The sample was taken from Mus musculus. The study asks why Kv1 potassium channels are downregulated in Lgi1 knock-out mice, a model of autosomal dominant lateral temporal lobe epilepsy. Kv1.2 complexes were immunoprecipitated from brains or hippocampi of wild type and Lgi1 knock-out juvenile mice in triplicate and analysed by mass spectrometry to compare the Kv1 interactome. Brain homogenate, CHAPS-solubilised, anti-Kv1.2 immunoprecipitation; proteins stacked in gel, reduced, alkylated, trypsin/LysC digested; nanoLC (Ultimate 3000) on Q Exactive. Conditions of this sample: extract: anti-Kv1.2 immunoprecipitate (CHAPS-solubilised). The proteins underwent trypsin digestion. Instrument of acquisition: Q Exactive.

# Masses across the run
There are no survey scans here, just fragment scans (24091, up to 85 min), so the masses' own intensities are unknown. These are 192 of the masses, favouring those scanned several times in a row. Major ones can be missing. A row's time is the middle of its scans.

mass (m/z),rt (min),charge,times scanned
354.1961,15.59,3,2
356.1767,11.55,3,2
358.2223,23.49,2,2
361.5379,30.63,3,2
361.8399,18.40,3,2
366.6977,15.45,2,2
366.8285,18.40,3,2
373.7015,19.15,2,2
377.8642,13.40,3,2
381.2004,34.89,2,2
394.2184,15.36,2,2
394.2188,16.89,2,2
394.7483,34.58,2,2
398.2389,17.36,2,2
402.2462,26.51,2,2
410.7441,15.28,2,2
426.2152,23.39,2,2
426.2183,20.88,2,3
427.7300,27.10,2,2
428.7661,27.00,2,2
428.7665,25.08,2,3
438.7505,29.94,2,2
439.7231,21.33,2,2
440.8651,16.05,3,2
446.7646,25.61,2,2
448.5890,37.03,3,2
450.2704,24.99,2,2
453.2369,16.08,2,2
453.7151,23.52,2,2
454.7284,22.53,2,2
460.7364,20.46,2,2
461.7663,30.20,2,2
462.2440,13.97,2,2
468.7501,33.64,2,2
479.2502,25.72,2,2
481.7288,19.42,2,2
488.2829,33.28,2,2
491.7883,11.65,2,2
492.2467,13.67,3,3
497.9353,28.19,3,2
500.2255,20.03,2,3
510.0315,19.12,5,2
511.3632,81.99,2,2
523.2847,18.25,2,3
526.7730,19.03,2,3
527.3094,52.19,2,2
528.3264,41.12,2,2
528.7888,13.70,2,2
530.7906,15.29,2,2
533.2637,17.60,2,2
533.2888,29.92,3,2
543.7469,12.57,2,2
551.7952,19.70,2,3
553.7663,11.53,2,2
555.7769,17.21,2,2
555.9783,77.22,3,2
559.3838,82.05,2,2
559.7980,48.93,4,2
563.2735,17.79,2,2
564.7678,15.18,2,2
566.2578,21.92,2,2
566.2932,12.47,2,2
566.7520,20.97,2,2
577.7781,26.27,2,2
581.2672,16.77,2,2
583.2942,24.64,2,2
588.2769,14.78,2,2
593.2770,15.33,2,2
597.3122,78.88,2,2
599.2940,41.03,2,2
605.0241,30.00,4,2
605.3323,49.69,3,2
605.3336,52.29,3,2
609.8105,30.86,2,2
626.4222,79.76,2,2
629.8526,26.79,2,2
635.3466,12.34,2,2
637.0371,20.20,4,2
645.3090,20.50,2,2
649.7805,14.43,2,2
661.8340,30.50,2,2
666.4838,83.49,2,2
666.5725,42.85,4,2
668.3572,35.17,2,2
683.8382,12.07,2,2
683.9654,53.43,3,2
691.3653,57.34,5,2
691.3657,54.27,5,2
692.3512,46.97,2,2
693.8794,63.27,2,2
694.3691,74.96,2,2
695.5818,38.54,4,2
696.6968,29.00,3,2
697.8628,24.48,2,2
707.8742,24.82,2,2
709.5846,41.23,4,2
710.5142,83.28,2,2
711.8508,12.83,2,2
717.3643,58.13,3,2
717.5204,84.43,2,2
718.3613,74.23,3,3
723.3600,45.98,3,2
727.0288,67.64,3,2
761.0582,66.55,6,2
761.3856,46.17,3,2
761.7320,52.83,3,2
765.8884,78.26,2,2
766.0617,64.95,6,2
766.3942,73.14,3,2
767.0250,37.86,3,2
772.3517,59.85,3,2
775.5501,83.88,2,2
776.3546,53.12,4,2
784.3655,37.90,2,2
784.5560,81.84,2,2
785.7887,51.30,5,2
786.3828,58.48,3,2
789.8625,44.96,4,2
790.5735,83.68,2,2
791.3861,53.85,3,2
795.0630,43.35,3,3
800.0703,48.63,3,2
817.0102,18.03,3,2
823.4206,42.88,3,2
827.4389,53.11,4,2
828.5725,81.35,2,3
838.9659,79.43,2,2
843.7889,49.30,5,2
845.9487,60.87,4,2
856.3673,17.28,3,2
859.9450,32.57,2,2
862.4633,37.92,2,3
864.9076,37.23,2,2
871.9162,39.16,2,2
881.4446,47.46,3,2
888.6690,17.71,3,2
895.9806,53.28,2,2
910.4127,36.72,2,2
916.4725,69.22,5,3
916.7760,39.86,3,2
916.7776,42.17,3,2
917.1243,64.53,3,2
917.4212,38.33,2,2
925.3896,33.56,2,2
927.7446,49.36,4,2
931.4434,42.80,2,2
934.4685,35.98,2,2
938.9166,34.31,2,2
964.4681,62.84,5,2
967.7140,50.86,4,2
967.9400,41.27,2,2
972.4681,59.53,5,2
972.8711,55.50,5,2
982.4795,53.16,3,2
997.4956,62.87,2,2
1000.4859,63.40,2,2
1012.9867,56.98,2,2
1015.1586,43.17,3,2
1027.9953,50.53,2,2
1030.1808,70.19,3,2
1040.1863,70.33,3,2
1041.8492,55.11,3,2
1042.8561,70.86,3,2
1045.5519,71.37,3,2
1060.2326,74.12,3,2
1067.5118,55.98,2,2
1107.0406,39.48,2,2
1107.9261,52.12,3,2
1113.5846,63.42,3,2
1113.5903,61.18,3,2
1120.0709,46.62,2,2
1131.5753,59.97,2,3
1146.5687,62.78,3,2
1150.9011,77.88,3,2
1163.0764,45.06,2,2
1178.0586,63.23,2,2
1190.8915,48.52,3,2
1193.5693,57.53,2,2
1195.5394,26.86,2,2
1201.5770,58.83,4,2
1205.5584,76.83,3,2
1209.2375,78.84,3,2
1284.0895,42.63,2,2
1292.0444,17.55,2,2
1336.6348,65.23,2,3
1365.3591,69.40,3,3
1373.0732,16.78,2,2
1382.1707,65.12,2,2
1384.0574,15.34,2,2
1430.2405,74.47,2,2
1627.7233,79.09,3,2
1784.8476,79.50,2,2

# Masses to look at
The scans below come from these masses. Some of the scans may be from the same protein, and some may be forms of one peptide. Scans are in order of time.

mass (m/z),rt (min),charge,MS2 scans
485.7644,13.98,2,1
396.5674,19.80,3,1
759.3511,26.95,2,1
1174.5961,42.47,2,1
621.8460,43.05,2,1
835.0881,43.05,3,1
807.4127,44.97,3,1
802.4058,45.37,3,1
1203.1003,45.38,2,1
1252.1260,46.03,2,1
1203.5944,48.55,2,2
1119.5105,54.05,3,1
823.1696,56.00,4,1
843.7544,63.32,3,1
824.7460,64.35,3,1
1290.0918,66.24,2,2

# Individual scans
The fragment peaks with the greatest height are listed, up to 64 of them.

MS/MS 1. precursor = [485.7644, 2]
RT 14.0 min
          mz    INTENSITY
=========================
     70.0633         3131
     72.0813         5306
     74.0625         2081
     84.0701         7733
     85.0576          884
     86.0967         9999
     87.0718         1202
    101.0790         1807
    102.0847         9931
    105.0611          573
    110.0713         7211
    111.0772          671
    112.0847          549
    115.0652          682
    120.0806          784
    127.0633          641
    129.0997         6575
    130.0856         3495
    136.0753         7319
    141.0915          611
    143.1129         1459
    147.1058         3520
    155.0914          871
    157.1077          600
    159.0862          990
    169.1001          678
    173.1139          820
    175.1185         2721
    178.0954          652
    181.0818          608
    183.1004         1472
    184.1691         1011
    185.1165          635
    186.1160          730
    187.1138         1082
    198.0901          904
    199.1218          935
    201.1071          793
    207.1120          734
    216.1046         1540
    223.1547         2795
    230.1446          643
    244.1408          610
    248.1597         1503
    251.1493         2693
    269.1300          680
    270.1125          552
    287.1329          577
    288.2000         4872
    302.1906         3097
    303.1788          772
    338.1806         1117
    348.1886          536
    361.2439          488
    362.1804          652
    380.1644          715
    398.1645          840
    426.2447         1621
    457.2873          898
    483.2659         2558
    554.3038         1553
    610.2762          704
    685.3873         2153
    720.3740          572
Shortlist:
1) HLETELTK - 90%
Source protein: Protein Aster-B (Gramd1b, Q80TI0)
Fragment annotation: 86.0967: immonium L/I, 110.0713: immonium H, 130.0856: y1-NH3, 223.1547: a2, 248.1597: y2, 251.1493: b2, 361.2439: y3, 610.2762: b5, 720.3740: y6

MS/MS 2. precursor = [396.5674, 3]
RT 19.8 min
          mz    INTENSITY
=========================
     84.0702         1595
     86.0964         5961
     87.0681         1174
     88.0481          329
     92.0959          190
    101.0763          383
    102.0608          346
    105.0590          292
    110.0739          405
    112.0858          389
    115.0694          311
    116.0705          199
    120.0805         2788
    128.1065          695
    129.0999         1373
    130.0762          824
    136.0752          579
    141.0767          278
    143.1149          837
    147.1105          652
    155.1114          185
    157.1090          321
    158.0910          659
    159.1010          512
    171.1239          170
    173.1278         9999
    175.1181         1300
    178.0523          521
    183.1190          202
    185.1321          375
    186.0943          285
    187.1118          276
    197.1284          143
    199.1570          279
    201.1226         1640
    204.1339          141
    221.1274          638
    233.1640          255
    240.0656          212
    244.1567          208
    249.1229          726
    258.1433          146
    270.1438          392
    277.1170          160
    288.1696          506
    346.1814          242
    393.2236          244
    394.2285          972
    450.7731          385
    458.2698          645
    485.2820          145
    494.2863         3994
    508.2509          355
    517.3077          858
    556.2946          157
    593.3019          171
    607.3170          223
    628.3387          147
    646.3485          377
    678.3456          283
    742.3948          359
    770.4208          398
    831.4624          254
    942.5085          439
Shortlist:
1) LSRQQSLVEK - 70%
Source protein: Rho GTPase-activating protein 11A (Arhgap11a, Q80Y19), if the peptide is right
Fragment annotation: 86.0964: immonium L/I, 112.0858: immonium R-NH3, 147.1105: y1, 173.1278: a2, 201.1226: b2, 258.1433: y2-H2O, 288.1696: y5²⁺, 485.2820: b4, 494.2863: y8²⁺, 831.4624: y7

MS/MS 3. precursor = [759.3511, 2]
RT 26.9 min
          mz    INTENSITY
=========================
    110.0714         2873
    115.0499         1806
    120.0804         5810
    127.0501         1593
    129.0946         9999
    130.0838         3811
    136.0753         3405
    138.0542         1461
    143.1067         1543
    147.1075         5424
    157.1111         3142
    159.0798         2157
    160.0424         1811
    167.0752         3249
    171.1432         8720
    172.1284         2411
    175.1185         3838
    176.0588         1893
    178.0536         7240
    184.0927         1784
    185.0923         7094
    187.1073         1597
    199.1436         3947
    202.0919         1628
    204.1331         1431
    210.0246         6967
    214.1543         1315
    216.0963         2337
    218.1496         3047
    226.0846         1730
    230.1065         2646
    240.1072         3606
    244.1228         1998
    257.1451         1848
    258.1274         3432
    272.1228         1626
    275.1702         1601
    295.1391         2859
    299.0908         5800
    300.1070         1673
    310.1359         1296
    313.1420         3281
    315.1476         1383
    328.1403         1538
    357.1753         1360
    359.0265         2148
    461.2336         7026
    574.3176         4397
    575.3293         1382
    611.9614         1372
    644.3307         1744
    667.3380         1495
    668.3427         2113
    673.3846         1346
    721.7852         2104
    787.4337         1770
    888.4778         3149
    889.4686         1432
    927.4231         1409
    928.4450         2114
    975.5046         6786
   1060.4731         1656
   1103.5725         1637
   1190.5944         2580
Shortlist:
1) DDPSQSTNVLGEAK[Carbamidomethyl] - 65%
2) DDPSQSTNVLGE[Carbamidomethyl]AK - 10%
Source protein: Immunoglobulin G-binding protein A (spa, P38507, Staphylococcus aureus), a common contaminant, if the peptide is right
Fragment annotation (best match): 187.1073: y1-NH3, 204.1331: y1, 275.1702: y2, 461.2336: y4, 574.3176: y5, 644.3307: y12²⁺, 673.3846: y6, 787.4337: y7, 888.4778: y8, 975.5046: y9, 1103.5725: y10, 1190.5944: y11

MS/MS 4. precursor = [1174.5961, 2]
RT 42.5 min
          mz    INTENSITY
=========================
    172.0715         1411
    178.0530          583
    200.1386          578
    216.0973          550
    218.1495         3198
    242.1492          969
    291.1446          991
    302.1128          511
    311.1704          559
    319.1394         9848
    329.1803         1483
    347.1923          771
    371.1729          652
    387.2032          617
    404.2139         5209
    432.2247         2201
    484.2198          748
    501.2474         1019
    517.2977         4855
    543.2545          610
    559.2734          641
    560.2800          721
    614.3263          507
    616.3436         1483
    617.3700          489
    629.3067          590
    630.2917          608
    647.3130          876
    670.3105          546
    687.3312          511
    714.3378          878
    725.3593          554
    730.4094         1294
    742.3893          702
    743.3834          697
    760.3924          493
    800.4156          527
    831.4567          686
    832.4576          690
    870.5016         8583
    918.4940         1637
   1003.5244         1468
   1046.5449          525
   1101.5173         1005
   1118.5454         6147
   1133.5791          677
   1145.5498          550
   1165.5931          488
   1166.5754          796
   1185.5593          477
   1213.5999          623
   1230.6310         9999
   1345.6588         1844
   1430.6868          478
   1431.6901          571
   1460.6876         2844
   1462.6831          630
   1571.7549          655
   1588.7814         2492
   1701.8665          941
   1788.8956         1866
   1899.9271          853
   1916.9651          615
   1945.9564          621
Shortlist:
1) NGFIQSLKDDPSQSTNVLGEAK - 99%
Source protein: Immunoglobulin G-binding protein A (spa, P38507, Staphylococcus aureus), a common contaminant
Fragment annotation: 172.0715: b2, 200.1386: y2-H2O, 216.0973: internal QS, 218.1495: y2, 242.1492: internal IQ, 291.1446: a3, 302.1128: b3-NH3, 319.1394: b3, 329.1803: y3-H2O, 347.1923: y3, 404.2139: y4, 432.2247: b4, 517.2977: y5, 543.2545: b5-NH3, 560.2800: b5, 629.3067: b6-H2O, 630.2917: b6-NH3, 647.3130: b6, 730.4094: y7, 742.3893: b7-H2O, 760.3924: b7, 831.4567: y8, 832.4576: y8 13C, 918.4940: y9, 1003.5244: b9, 1046.5449: y10, 1118.5454: b10, 1133.5791: y11, 1165.5931: prec-H2O²⁺, 1213.5999: y12-NH3, 1230.6310: y12, 1345.6588: y13, 1430.6868: b13, 1431.6901: b13 13C, 1460.6876: y14, 1571.7549: y15-NH3, 1588.7814: y15, 1701.8665: y16, 1788.8956: y17, 1899.9271: y18-NH3, 1916.9651: y18

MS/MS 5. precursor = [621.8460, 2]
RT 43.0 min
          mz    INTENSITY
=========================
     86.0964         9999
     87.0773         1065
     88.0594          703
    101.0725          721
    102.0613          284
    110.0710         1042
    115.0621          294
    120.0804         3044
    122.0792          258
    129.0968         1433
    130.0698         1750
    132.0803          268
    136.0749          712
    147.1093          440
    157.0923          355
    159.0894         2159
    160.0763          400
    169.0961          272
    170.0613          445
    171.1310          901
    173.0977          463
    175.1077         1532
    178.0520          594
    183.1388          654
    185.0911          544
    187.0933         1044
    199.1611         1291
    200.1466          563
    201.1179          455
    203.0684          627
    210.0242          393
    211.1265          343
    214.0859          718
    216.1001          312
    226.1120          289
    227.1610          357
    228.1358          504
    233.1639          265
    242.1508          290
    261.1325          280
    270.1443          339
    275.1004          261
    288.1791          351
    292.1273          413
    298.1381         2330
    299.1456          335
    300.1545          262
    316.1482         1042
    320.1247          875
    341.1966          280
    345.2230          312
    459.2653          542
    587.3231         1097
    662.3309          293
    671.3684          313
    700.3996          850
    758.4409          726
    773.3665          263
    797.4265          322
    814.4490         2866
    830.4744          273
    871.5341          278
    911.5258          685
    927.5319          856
Shortlist:
1) DSLINLQNGIR - 99%
Source protein: Protein Aster-B (Gramd1b, Q80TI0)
Fragment annotation: 86.0964: immonium L/I, 298.1381: b3-H2O, 316.1482: b3, 345.2230: y3, 459.2653: y4, 587.3231: y5, 700.3996: y6, 797.4265: y7-NH3, 814.4490: y7, 927.5319: y8

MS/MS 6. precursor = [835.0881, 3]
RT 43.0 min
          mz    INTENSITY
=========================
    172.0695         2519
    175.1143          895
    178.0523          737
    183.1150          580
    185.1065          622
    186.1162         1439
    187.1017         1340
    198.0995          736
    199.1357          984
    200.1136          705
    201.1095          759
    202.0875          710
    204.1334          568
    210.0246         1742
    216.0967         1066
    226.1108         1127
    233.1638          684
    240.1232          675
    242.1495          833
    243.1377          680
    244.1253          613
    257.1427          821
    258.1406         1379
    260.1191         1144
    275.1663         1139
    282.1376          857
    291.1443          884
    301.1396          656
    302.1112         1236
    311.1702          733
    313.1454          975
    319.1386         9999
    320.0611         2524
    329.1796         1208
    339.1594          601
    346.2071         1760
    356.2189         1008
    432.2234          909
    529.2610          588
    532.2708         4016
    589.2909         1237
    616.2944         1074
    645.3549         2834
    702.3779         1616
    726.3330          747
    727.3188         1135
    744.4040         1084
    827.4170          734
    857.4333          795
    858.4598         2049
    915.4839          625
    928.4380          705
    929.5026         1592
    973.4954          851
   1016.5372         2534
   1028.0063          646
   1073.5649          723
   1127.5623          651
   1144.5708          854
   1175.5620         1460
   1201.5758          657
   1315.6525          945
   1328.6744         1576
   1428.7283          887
Shortlist:
1) NGFIQSLKD[Carbamidomethyl]DPSQSANVLGEAQK - 30%
2) NGFIQSLKDD[Carbamidomethyl]PSQSANVLGEAQK - 30%
3) NGFIQSLK[Carbamidomethyl]DDPSQSANVLGEAQK - 10%
Source protein: Immunoglobulin G-binding protein A (spa, P38507, Staphylococcus aureus), a common contaminant, if the peptide is right
Fragment annotation (best match): 172.0695: b2, 216.0967: internal QS, 242.1495: internal IQ, 258.1406: y2-NH3, 275.1663: y2, 291.1443: a3, 302.1112: b3-NH3, 319.1386: b3, 329.1796: y3-NH3, 346.2071: y3, 432.2234: b4, 529.2610: internal LKD[Carbamidomethyl]D, 532.2708: y5, 645.3549: y6, 858.4598: y8, 929.5026: y9, 1016.5372: y10, 1028.0063: y19-NH3²⁺, 1127.5623: y11-NH3, 1175.5620: b10, 1328.6744: y13

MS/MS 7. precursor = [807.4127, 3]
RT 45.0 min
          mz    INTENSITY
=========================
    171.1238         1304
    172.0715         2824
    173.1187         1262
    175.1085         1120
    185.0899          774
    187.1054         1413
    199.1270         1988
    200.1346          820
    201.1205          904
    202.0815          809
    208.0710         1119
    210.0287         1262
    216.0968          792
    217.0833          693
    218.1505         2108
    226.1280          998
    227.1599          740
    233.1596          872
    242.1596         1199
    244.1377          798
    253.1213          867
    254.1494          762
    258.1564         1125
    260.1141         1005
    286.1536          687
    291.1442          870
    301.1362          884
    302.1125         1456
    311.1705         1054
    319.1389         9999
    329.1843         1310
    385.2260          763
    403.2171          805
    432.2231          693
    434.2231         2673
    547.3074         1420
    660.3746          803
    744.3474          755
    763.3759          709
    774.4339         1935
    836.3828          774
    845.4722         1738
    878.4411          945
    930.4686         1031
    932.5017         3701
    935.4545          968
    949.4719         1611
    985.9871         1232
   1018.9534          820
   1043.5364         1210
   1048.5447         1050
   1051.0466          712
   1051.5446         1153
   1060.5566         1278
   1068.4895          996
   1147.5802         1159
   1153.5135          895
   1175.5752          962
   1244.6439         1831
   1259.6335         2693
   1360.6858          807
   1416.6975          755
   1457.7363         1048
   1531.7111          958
Shortlist: none found

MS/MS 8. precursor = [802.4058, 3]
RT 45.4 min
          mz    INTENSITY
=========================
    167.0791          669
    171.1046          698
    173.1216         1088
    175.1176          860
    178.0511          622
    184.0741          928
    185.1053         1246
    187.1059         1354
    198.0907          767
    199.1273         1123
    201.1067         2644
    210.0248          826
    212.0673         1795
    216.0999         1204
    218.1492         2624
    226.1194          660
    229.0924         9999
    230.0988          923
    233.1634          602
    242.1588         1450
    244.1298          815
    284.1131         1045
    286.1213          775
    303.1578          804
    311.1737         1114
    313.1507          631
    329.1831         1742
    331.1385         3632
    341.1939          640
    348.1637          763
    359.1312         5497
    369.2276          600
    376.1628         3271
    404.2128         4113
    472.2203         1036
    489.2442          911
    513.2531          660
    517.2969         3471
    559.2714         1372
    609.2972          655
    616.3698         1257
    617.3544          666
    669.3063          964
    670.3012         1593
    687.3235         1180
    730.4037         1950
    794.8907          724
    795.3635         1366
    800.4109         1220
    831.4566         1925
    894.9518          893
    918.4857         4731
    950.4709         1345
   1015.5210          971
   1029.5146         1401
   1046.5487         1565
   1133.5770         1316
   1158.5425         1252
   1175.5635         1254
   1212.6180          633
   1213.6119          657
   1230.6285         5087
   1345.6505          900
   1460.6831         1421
Relative to scan 4, this peptide measures about 57.02 Da heavier. The peaks in common include scan 4's y7, y8, y9, y10, y11, y12, y13 and y14. Shifted by that mass: scan 4's b2 to 229.0924, b3 to 376.1628, b4 to 489.2442, b10 to 1175.5635.
Shortlist:
1) [Carbamidomethyl]-NGFIQSLKDDPSQSTNVLGEAK - 65%
Source protein: Immunoglobulin G-binding protein A (spa, P38507, Staphylococcus aureus), a common contaminant, if the peptide is right
Fragment annotation: 212.0673: b2-NH3, 218.1492: y2, 229.0924: b2, 244.1298: internal KD, 313.1507: internal PSQ, 329.1831: y3-H2O, 348.1637: a3, 359.1312: b3-NH3, 376.1628: b3, 404.2128: y4, 472.2203: b4-NH3, 489.2442: b4, 517.2969: y5, 616.3698: y6, 730.4037: y7, 794.8907: y15²⁺, 831.4566: y8, 894.9518: y17²⁺, 918.4857: y9, 950.4709: y18-NH3²⁺, 1015.5210: y19²⁺, 1029.5146: y10-NH3, 1046.5487: y10, 1133.5770: y11, 1158.5425: b10-NH3, 1175.5635: b10, 1212.6180: y12-H2O, 1213.6119: y12-NH3, 1230.6285: y12, 1345.6505: y13, 1460.6831: y14

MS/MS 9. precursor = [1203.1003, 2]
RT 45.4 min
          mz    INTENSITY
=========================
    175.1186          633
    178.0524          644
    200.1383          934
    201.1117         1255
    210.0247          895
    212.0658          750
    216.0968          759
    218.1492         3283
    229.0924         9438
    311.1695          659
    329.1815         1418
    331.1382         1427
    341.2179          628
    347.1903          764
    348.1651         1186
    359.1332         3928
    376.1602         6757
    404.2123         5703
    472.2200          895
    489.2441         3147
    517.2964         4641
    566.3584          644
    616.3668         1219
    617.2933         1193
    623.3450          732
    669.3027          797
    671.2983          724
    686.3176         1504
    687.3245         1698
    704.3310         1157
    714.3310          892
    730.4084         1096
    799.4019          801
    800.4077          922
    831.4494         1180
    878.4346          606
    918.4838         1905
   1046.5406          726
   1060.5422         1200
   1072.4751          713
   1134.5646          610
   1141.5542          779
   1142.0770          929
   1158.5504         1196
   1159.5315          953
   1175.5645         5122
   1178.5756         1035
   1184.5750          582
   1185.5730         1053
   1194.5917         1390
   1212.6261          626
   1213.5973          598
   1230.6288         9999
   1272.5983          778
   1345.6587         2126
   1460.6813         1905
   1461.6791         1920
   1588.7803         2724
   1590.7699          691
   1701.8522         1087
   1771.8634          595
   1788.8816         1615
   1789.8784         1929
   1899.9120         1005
Against scan 4, this peptide measures about 57.01 Da heavier. The peaks in common include scan 4's y9, y10, y12, y13, y14, y15, y16 and y17. Moved by the same mass: scan 4's b4 to 489.2441, b5 to 617.2933, b6 to 704.3310, b9 to 1060.5422, b10 to 1175.5645.
Shortlist:
1) [Carbamidomethyl]-NGFIQSLKDDPSQSTNVLGEAK - 75%
Source protein: Immunoglobulin G-binding protein A (spa, P38507, Staphylococcus aureus), a common contaminant, if the peptide is right
Fragment annotation: 200.1383: y2-H2O, 212.0658: b2-NH3, 216.0968: internal QS, 218.1492: y2, 229.0924: b2, 329.1815: y3-H2O, 347.1903: y3, 348.1651: a3, 359.1332: b3-NH3, 376.1602: b3, 404.2123: y4, 472.2200: b4-NH3, 489.2441: b4, 517.2964: y5, 616.3668: y6, 617.2933: b5, 686.3176: b6-H2O, 704.3310: b6, 730.4084: y7, 799.4019: b7-H2O, 831.4494: y8, 918.4838: y9, 1046.5406: y10, 1060.5422: b9, 1158.5504: b10-NH3, 1175.5645: b10, 1194.5917: prec-NH3²⁺, 1212.6261: y12-H2O, 1213.5973: y12-NH3, 1230.6288: y12, 1272.5983: b11, 1345.6587: y13, 1460.6813: y14, 1461.6791: y14 13C, 1588.7803: y15, 1701.8522: y16, 1771.8634: y17-NH3, 1788.8816: y17, 1789.8784: y17 13C, 1899.9120: y18-NH3

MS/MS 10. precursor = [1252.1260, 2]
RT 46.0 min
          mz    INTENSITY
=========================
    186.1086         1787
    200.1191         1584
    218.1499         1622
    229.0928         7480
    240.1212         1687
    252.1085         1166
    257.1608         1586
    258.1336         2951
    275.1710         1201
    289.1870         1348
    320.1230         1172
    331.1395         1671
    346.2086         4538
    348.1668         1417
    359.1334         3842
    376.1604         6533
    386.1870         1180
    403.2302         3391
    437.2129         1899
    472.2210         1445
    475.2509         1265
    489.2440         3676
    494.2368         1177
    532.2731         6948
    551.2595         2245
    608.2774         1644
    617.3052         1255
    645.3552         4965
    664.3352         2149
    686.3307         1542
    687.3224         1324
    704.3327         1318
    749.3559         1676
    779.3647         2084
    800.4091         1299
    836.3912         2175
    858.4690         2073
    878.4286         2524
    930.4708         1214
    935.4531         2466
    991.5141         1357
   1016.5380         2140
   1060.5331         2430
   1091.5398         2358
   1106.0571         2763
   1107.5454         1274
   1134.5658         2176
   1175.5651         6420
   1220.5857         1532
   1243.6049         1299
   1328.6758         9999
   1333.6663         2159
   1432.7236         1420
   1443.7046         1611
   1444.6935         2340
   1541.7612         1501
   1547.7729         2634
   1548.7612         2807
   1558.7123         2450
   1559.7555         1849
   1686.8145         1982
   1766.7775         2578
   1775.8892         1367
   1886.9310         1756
Shortlist:
1) [Carbamidomethyl]-NGFIQSLKDDPSQSANVLGEAQK - 75%
Source protein: Immunoglobulin G-binding protein A (spa, P38507, Staphylococcus aureus), a common contaminant, if the peptide is right
Fragment annotation: 229.0928: b2, 257.1608: y2-H2O, 275.1710: y2, 346.2086: y3, 348.1668: a3, 359.1334: b3-NH3, 376.1604: b3, 472.2210: b4-NH3, 475.2509: y4, 489.2440: b4, 532.2731: y5, 617.3052: b5, 645.3552: y6, 686.3307: b6-H2O, 704.3327: b6, 779.3647: b14-NH3²⁺, 858.4690: y8, 935.4531: y18-NH3²⁺, 1016.5380: y10, 1060.5331: b9, 1175.5651: b10, 1243.6049: prec-NH3²⁺, 1328.6758: y13, 1443.7046: y14, 1558.7123: y15, 1686.8145: y16, 1886.9310: y18

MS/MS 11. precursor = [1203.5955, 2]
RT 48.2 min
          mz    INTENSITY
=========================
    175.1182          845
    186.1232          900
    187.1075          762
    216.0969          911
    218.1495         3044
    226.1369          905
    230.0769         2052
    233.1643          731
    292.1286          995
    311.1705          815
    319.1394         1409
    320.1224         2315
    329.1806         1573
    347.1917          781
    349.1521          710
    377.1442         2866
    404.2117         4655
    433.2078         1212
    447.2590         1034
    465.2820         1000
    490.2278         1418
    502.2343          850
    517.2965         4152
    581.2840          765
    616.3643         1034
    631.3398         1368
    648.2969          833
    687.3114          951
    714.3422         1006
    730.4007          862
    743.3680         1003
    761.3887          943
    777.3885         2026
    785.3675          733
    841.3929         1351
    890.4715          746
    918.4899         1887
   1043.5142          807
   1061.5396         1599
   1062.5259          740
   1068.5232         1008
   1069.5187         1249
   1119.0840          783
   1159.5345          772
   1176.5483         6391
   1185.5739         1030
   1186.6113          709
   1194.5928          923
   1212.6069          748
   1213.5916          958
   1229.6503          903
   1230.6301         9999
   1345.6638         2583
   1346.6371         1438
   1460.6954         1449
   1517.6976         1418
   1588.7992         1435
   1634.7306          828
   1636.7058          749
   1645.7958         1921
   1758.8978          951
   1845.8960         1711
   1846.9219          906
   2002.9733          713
Shortlist: unknown

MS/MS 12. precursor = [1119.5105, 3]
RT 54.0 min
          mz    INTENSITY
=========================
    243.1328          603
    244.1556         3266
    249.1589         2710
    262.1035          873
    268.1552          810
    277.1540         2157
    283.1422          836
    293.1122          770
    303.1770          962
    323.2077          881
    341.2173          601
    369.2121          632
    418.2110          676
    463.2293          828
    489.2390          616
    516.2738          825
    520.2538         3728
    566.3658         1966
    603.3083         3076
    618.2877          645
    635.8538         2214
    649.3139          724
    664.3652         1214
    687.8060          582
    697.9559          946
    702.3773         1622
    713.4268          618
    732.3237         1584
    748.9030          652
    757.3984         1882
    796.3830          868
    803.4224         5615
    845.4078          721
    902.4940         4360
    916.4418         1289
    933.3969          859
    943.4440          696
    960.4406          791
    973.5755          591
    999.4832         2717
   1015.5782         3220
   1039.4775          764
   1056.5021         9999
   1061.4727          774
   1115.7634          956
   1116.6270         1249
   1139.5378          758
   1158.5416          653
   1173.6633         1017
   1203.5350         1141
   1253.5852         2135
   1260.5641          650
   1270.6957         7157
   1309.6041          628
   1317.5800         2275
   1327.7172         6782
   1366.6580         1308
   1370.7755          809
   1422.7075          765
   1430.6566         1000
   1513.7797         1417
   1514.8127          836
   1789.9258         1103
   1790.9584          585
Shortlist:
1) ADNNFNKEQQNAFYEILNM[Oxidation]PNLNEE[Carbamidomethyl]QR - 35%
Source protein: Immunoglobulin G-binding protein A (spa, P38507, Staphylococcus aureus), a common contaminant, if the peptide is right
Fragment annotation: 303.1770: y2, 341.2173: internal ILN, 489.2390: y3, 618.2877: y4, 687.8060: b12²⁺, 732.3237: y5, 845.4078: y6, 933.3969: b8, 1039.4775: y8-NH3, 1056.5021: y8, 1061.4727: b9, 1139.5378: y18-H2O²⁺, 1203.5350: y9, 1253.5852: y10-CH4SO, 1317.5800: y10, 1366.6580: y11-CH4SO, 1430.6566: y11

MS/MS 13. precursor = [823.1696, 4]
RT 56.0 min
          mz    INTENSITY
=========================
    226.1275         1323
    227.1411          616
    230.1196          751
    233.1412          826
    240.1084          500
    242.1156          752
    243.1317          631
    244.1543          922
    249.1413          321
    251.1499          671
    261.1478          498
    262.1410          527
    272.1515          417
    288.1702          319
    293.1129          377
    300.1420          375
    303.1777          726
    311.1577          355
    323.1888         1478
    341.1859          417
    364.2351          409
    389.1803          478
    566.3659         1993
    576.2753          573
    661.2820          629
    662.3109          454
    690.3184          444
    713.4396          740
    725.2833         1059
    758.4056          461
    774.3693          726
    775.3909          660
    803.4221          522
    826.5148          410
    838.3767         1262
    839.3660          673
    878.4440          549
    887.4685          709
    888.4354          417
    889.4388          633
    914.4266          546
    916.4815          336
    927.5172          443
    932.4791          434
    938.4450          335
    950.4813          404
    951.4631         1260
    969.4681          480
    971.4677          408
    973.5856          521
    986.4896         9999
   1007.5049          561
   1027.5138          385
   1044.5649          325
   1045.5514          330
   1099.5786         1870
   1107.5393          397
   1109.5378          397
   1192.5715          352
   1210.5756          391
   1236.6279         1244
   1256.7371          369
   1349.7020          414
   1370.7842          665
Shortlist:
1) ADNKFNKEQQNAFYEILHLPNLTEEQR - 90%
Source protein: Immunoglobulin G-binding protein A (spa, P38507, Staphylococcus aureus), a common contaminant
Fragment annotation: 303.1777: y2, 364.2351: internal ILH, 576.2753: b5, 662.3109: y5, 690.3184: b6, 775.3909: y6, 889.4388: y7, 914.4266: b15²⁺, 969.4681: y8-NH3, 986.4896: y8, 1027.5138: b17²⁺, 1099.5786: y9, 1192.5715: b20-NH3²⁺, 1236.6279: y10, 1349.7020: y11

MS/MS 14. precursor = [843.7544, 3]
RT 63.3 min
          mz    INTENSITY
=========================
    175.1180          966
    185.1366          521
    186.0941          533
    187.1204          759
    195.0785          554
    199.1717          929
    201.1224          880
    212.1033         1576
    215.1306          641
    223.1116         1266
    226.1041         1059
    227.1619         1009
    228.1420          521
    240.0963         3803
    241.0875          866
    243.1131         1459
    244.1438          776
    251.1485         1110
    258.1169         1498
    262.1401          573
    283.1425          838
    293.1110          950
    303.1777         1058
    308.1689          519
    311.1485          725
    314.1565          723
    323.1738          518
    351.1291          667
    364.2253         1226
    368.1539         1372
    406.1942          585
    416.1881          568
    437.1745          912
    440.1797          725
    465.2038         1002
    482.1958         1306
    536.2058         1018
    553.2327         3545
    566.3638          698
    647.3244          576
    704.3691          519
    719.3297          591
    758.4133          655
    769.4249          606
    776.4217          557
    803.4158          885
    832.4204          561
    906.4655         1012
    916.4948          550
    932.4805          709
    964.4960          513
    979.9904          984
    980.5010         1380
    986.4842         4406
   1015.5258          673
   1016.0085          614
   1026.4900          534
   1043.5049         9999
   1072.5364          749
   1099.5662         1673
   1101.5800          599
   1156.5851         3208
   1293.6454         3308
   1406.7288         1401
Shortlist:
1) EQQNAFYEILHLPNLTE[Carbamidomethyl]EQR - 40%
2) EQQNAFYEILHLPNLTEE[Carbamidomethyl]QR - 35%
Source protein: Immunoglobulin G-binding protein A (spa, P38507, Staphylococcus aureus), a common contaminant, if the peptide is right
Fragment annotation (best match): 175.1180: y1, 212.1033: internal PN, 240.0963: b2-H2O, 251.1485: internal LH, 293.1110: internal YE, 303.1777: y2, 368.1539: b3-H2O, 406.1942: internal YEI, 440.1797: internal FYE, 482.1958: b4-H2O, 553.2327: b5-H2O, 647.3244: y10²⁺, 719.3297: y5, 832.4204: y6, 906.4655: y14²⁺, 979.9904: y15²⁺, 1015.5258: y16²⁺, 1026.4900: y8-NH3, 1043.5049: y8, 1072.5364: y17²⁺, 1156.5851: y9, 1293.6454: y10, 1406.7288: y11

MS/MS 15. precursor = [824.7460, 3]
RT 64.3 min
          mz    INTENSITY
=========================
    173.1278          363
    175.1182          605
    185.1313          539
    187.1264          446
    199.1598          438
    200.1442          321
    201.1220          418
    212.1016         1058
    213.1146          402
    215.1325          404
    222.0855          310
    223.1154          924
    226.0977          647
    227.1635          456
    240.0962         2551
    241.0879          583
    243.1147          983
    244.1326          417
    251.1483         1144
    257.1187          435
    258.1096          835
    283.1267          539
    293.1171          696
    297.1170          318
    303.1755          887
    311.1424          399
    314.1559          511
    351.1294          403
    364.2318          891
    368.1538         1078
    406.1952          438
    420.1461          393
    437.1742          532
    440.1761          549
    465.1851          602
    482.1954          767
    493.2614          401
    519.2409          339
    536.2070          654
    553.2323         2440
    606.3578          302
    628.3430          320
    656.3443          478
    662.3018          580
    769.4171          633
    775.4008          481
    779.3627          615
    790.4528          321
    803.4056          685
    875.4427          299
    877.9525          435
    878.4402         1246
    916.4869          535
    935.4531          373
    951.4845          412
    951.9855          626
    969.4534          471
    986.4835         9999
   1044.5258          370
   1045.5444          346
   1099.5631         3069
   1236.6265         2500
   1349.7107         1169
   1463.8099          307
Relative to scan 13, the neutral mass is about 817.43 Da lighter. Shared peaks include that scan's y2, y5, y8, y9, y10 and y11.
Shortlist:
1) EQQNAFYEILHLPNLTEEQR - 99%
Source protein: Immunoglobulin G-binding protein A (spa, P38507, Staphylococcus aureus), a common contaminant
Fragment annotation: 175.1182: y1, 212.1016: internal PN, 240.0962: b2-H2O, 251.1483: internal LH, 258.1096: b2, 303.1755: y2, 364.2318: internal ILH, 368.1538: b3-H2O, 406.1952: internal YEI, 440.1761: internal FYE, 482.1954: b4-H2O, 553.2323: b5-H2O, 662.3018: y5, 877.9525: y14²⁺, 951.4845: y15²⁺, 951.9855: y15²⁺ 13C, 969.4534: y8-NH3, 986.4835: y8, 1099.5631: y9, 1236.6265: y10, 1349.7107: y11

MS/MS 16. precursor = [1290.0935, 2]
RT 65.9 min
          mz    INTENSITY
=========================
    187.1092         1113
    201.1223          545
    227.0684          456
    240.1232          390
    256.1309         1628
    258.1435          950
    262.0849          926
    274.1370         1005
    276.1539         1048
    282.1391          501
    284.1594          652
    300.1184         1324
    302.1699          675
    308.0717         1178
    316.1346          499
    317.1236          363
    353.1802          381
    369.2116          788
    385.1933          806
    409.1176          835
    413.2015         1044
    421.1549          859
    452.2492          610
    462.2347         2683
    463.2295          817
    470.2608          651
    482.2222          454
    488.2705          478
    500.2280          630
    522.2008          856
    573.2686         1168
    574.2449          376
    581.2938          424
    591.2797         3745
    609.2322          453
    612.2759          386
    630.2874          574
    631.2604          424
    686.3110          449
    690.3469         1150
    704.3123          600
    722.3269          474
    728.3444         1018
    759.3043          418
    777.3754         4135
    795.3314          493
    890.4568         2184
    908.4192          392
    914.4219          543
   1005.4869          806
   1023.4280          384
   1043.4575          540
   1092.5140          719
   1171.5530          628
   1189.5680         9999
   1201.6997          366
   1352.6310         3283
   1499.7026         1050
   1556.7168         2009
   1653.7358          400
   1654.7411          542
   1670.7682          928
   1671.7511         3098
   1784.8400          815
Shortlist:
1) SVSLTC[Carbamidomethyl]M[Oxidation]IN[Deamidated]GFYPSDISVEWEK - 98%
Fragment annotation: 187.1092: b2, 201.1223: internal SL, 256.1309: b3-H2O, 258.1435: y2-H2O, 262.0849: internal TC[Carbamidomethyl], 274.1370: b3, 276.1539: y2, 284.1594: internal SLT-H2O, 300.1184: internal PSD, 302.1699: internal SLT, 308.0717: internal C[Carbamidomethyl]M[Oxidation], 369.2116: b4-H2O, 409.1176: internal TC[Carbamidomethyl]M[Oxidation], 413.2015: internal PSDI, 421.1549: internal C[Carbamidomethyl]M[Oxidation]I, 462.2347: y3, 470.2608: b5-H2O, 488.2705: b5, 522.2008: internal LTC[Carbamidomethyl]M[Oxidation], 573.2686: y4-H2O, 574.2449: y4-NH3, 591.2797: y4, 630.2874: b6-H2O, 690.3469: y5, 777.3754: y6, 795.3314: b7, 890.4568: y7, 908.4192: b8, 1005.4869: y8, 1092.5140: y9, 1171.5530: y10-H2O, 1189.5680: y10, 1352.6310: y11, 1499.7026: y12, 1556.7168: y13, 1653.7358: y14-H2O, 1654.7411: y14-NH3, 1671.7511: y14, 1784.8400: y15

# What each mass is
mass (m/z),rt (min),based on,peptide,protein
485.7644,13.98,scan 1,HLETELTK,Gramd1b
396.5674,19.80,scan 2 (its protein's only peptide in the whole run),LSRQQSLVEK (uncertain),"Arhgap11a, if the peptide is right (rests on one peptide)"
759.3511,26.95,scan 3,DDPSQSTNVLGEAK[Carbamidomethyl] (uncertain),"spa of Staphylococcus aureus, a contaminant, if the peptide is right"
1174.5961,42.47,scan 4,NGFIQSLKDDPSQSTNVLGEAK,"spa of Staphylococcus aureus, a contaminant"
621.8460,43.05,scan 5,DSLINLQNGIR,Gramd1b
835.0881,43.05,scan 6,NGFIQSLKD[Carbamidomethyl]DPSQSANVLGEAQK (only a guess),"spa of Staphylococcus aureus, a contaminant, if the peptide is right"
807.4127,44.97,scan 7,unknown,-
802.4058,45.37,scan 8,[Carbamidomethyl]-NGFIQSLKDDPSQSTNVLGEAK (uncertain),"spa of Staphylococcus aureus, a contaminant, if the peptide is right"
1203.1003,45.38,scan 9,[Carbamidomethyl]-NGFIQSLKDDPSQSTNVLGEAK (uncertain),"spa of Staphylococcus aureus, a contaminant, if the peptide is right"
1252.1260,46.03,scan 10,[Carbamidomethyl]-NGFIQSLKDDPSQSANVLGEAQK (uncertain),"spa of Staphylococcus aureus, a contaminant, if the peptide is right"
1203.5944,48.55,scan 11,unknown,-
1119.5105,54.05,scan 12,ADNNFNKEQQNAFYEILNM[Oxidation]PNLNEE[Carbamidomethyl]QR (only a guess),"spa of Staphylococcus aureus, a contaminant, if the peptide is right"
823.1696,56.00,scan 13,ADNKFNKEQQNAFYEILHLPNLTEEQR,"spa of Staphylococcus aureus, a contaminant"
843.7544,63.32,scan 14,EQQNAFYEILHLPNLTE[Carbamidomethyl]EQR (only a guess),"spa of Staphylococcus aureus, a contaminant, if the peptide is right"
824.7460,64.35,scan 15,EQQNAFYEILHLPNLTEEQR,"spa of Staphylococcus aureus, a contaminant"
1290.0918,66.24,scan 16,SVSLTC[Carbamidomethyl]M[Oxidation]IN[Deamidated]GFYPSDISVEWEK,-

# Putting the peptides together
- Scans 1 and 5: 2 peptides of Protein Aster-B (Gramd1b, Q80TI0). These scans cover residues 530-537 and 712-722 of its 738 residues.
- Scans 4, 13 and 15: 3 peptides of Immunoglobulin G-binding protein A (spa, P38507, Staphylococcus aureus), a common contaminant. These scans cover residues 123-144 and 270-296 of its 508 residues. Scans 3, 6, 8, 9, 10, 12 and 14 may belong here too.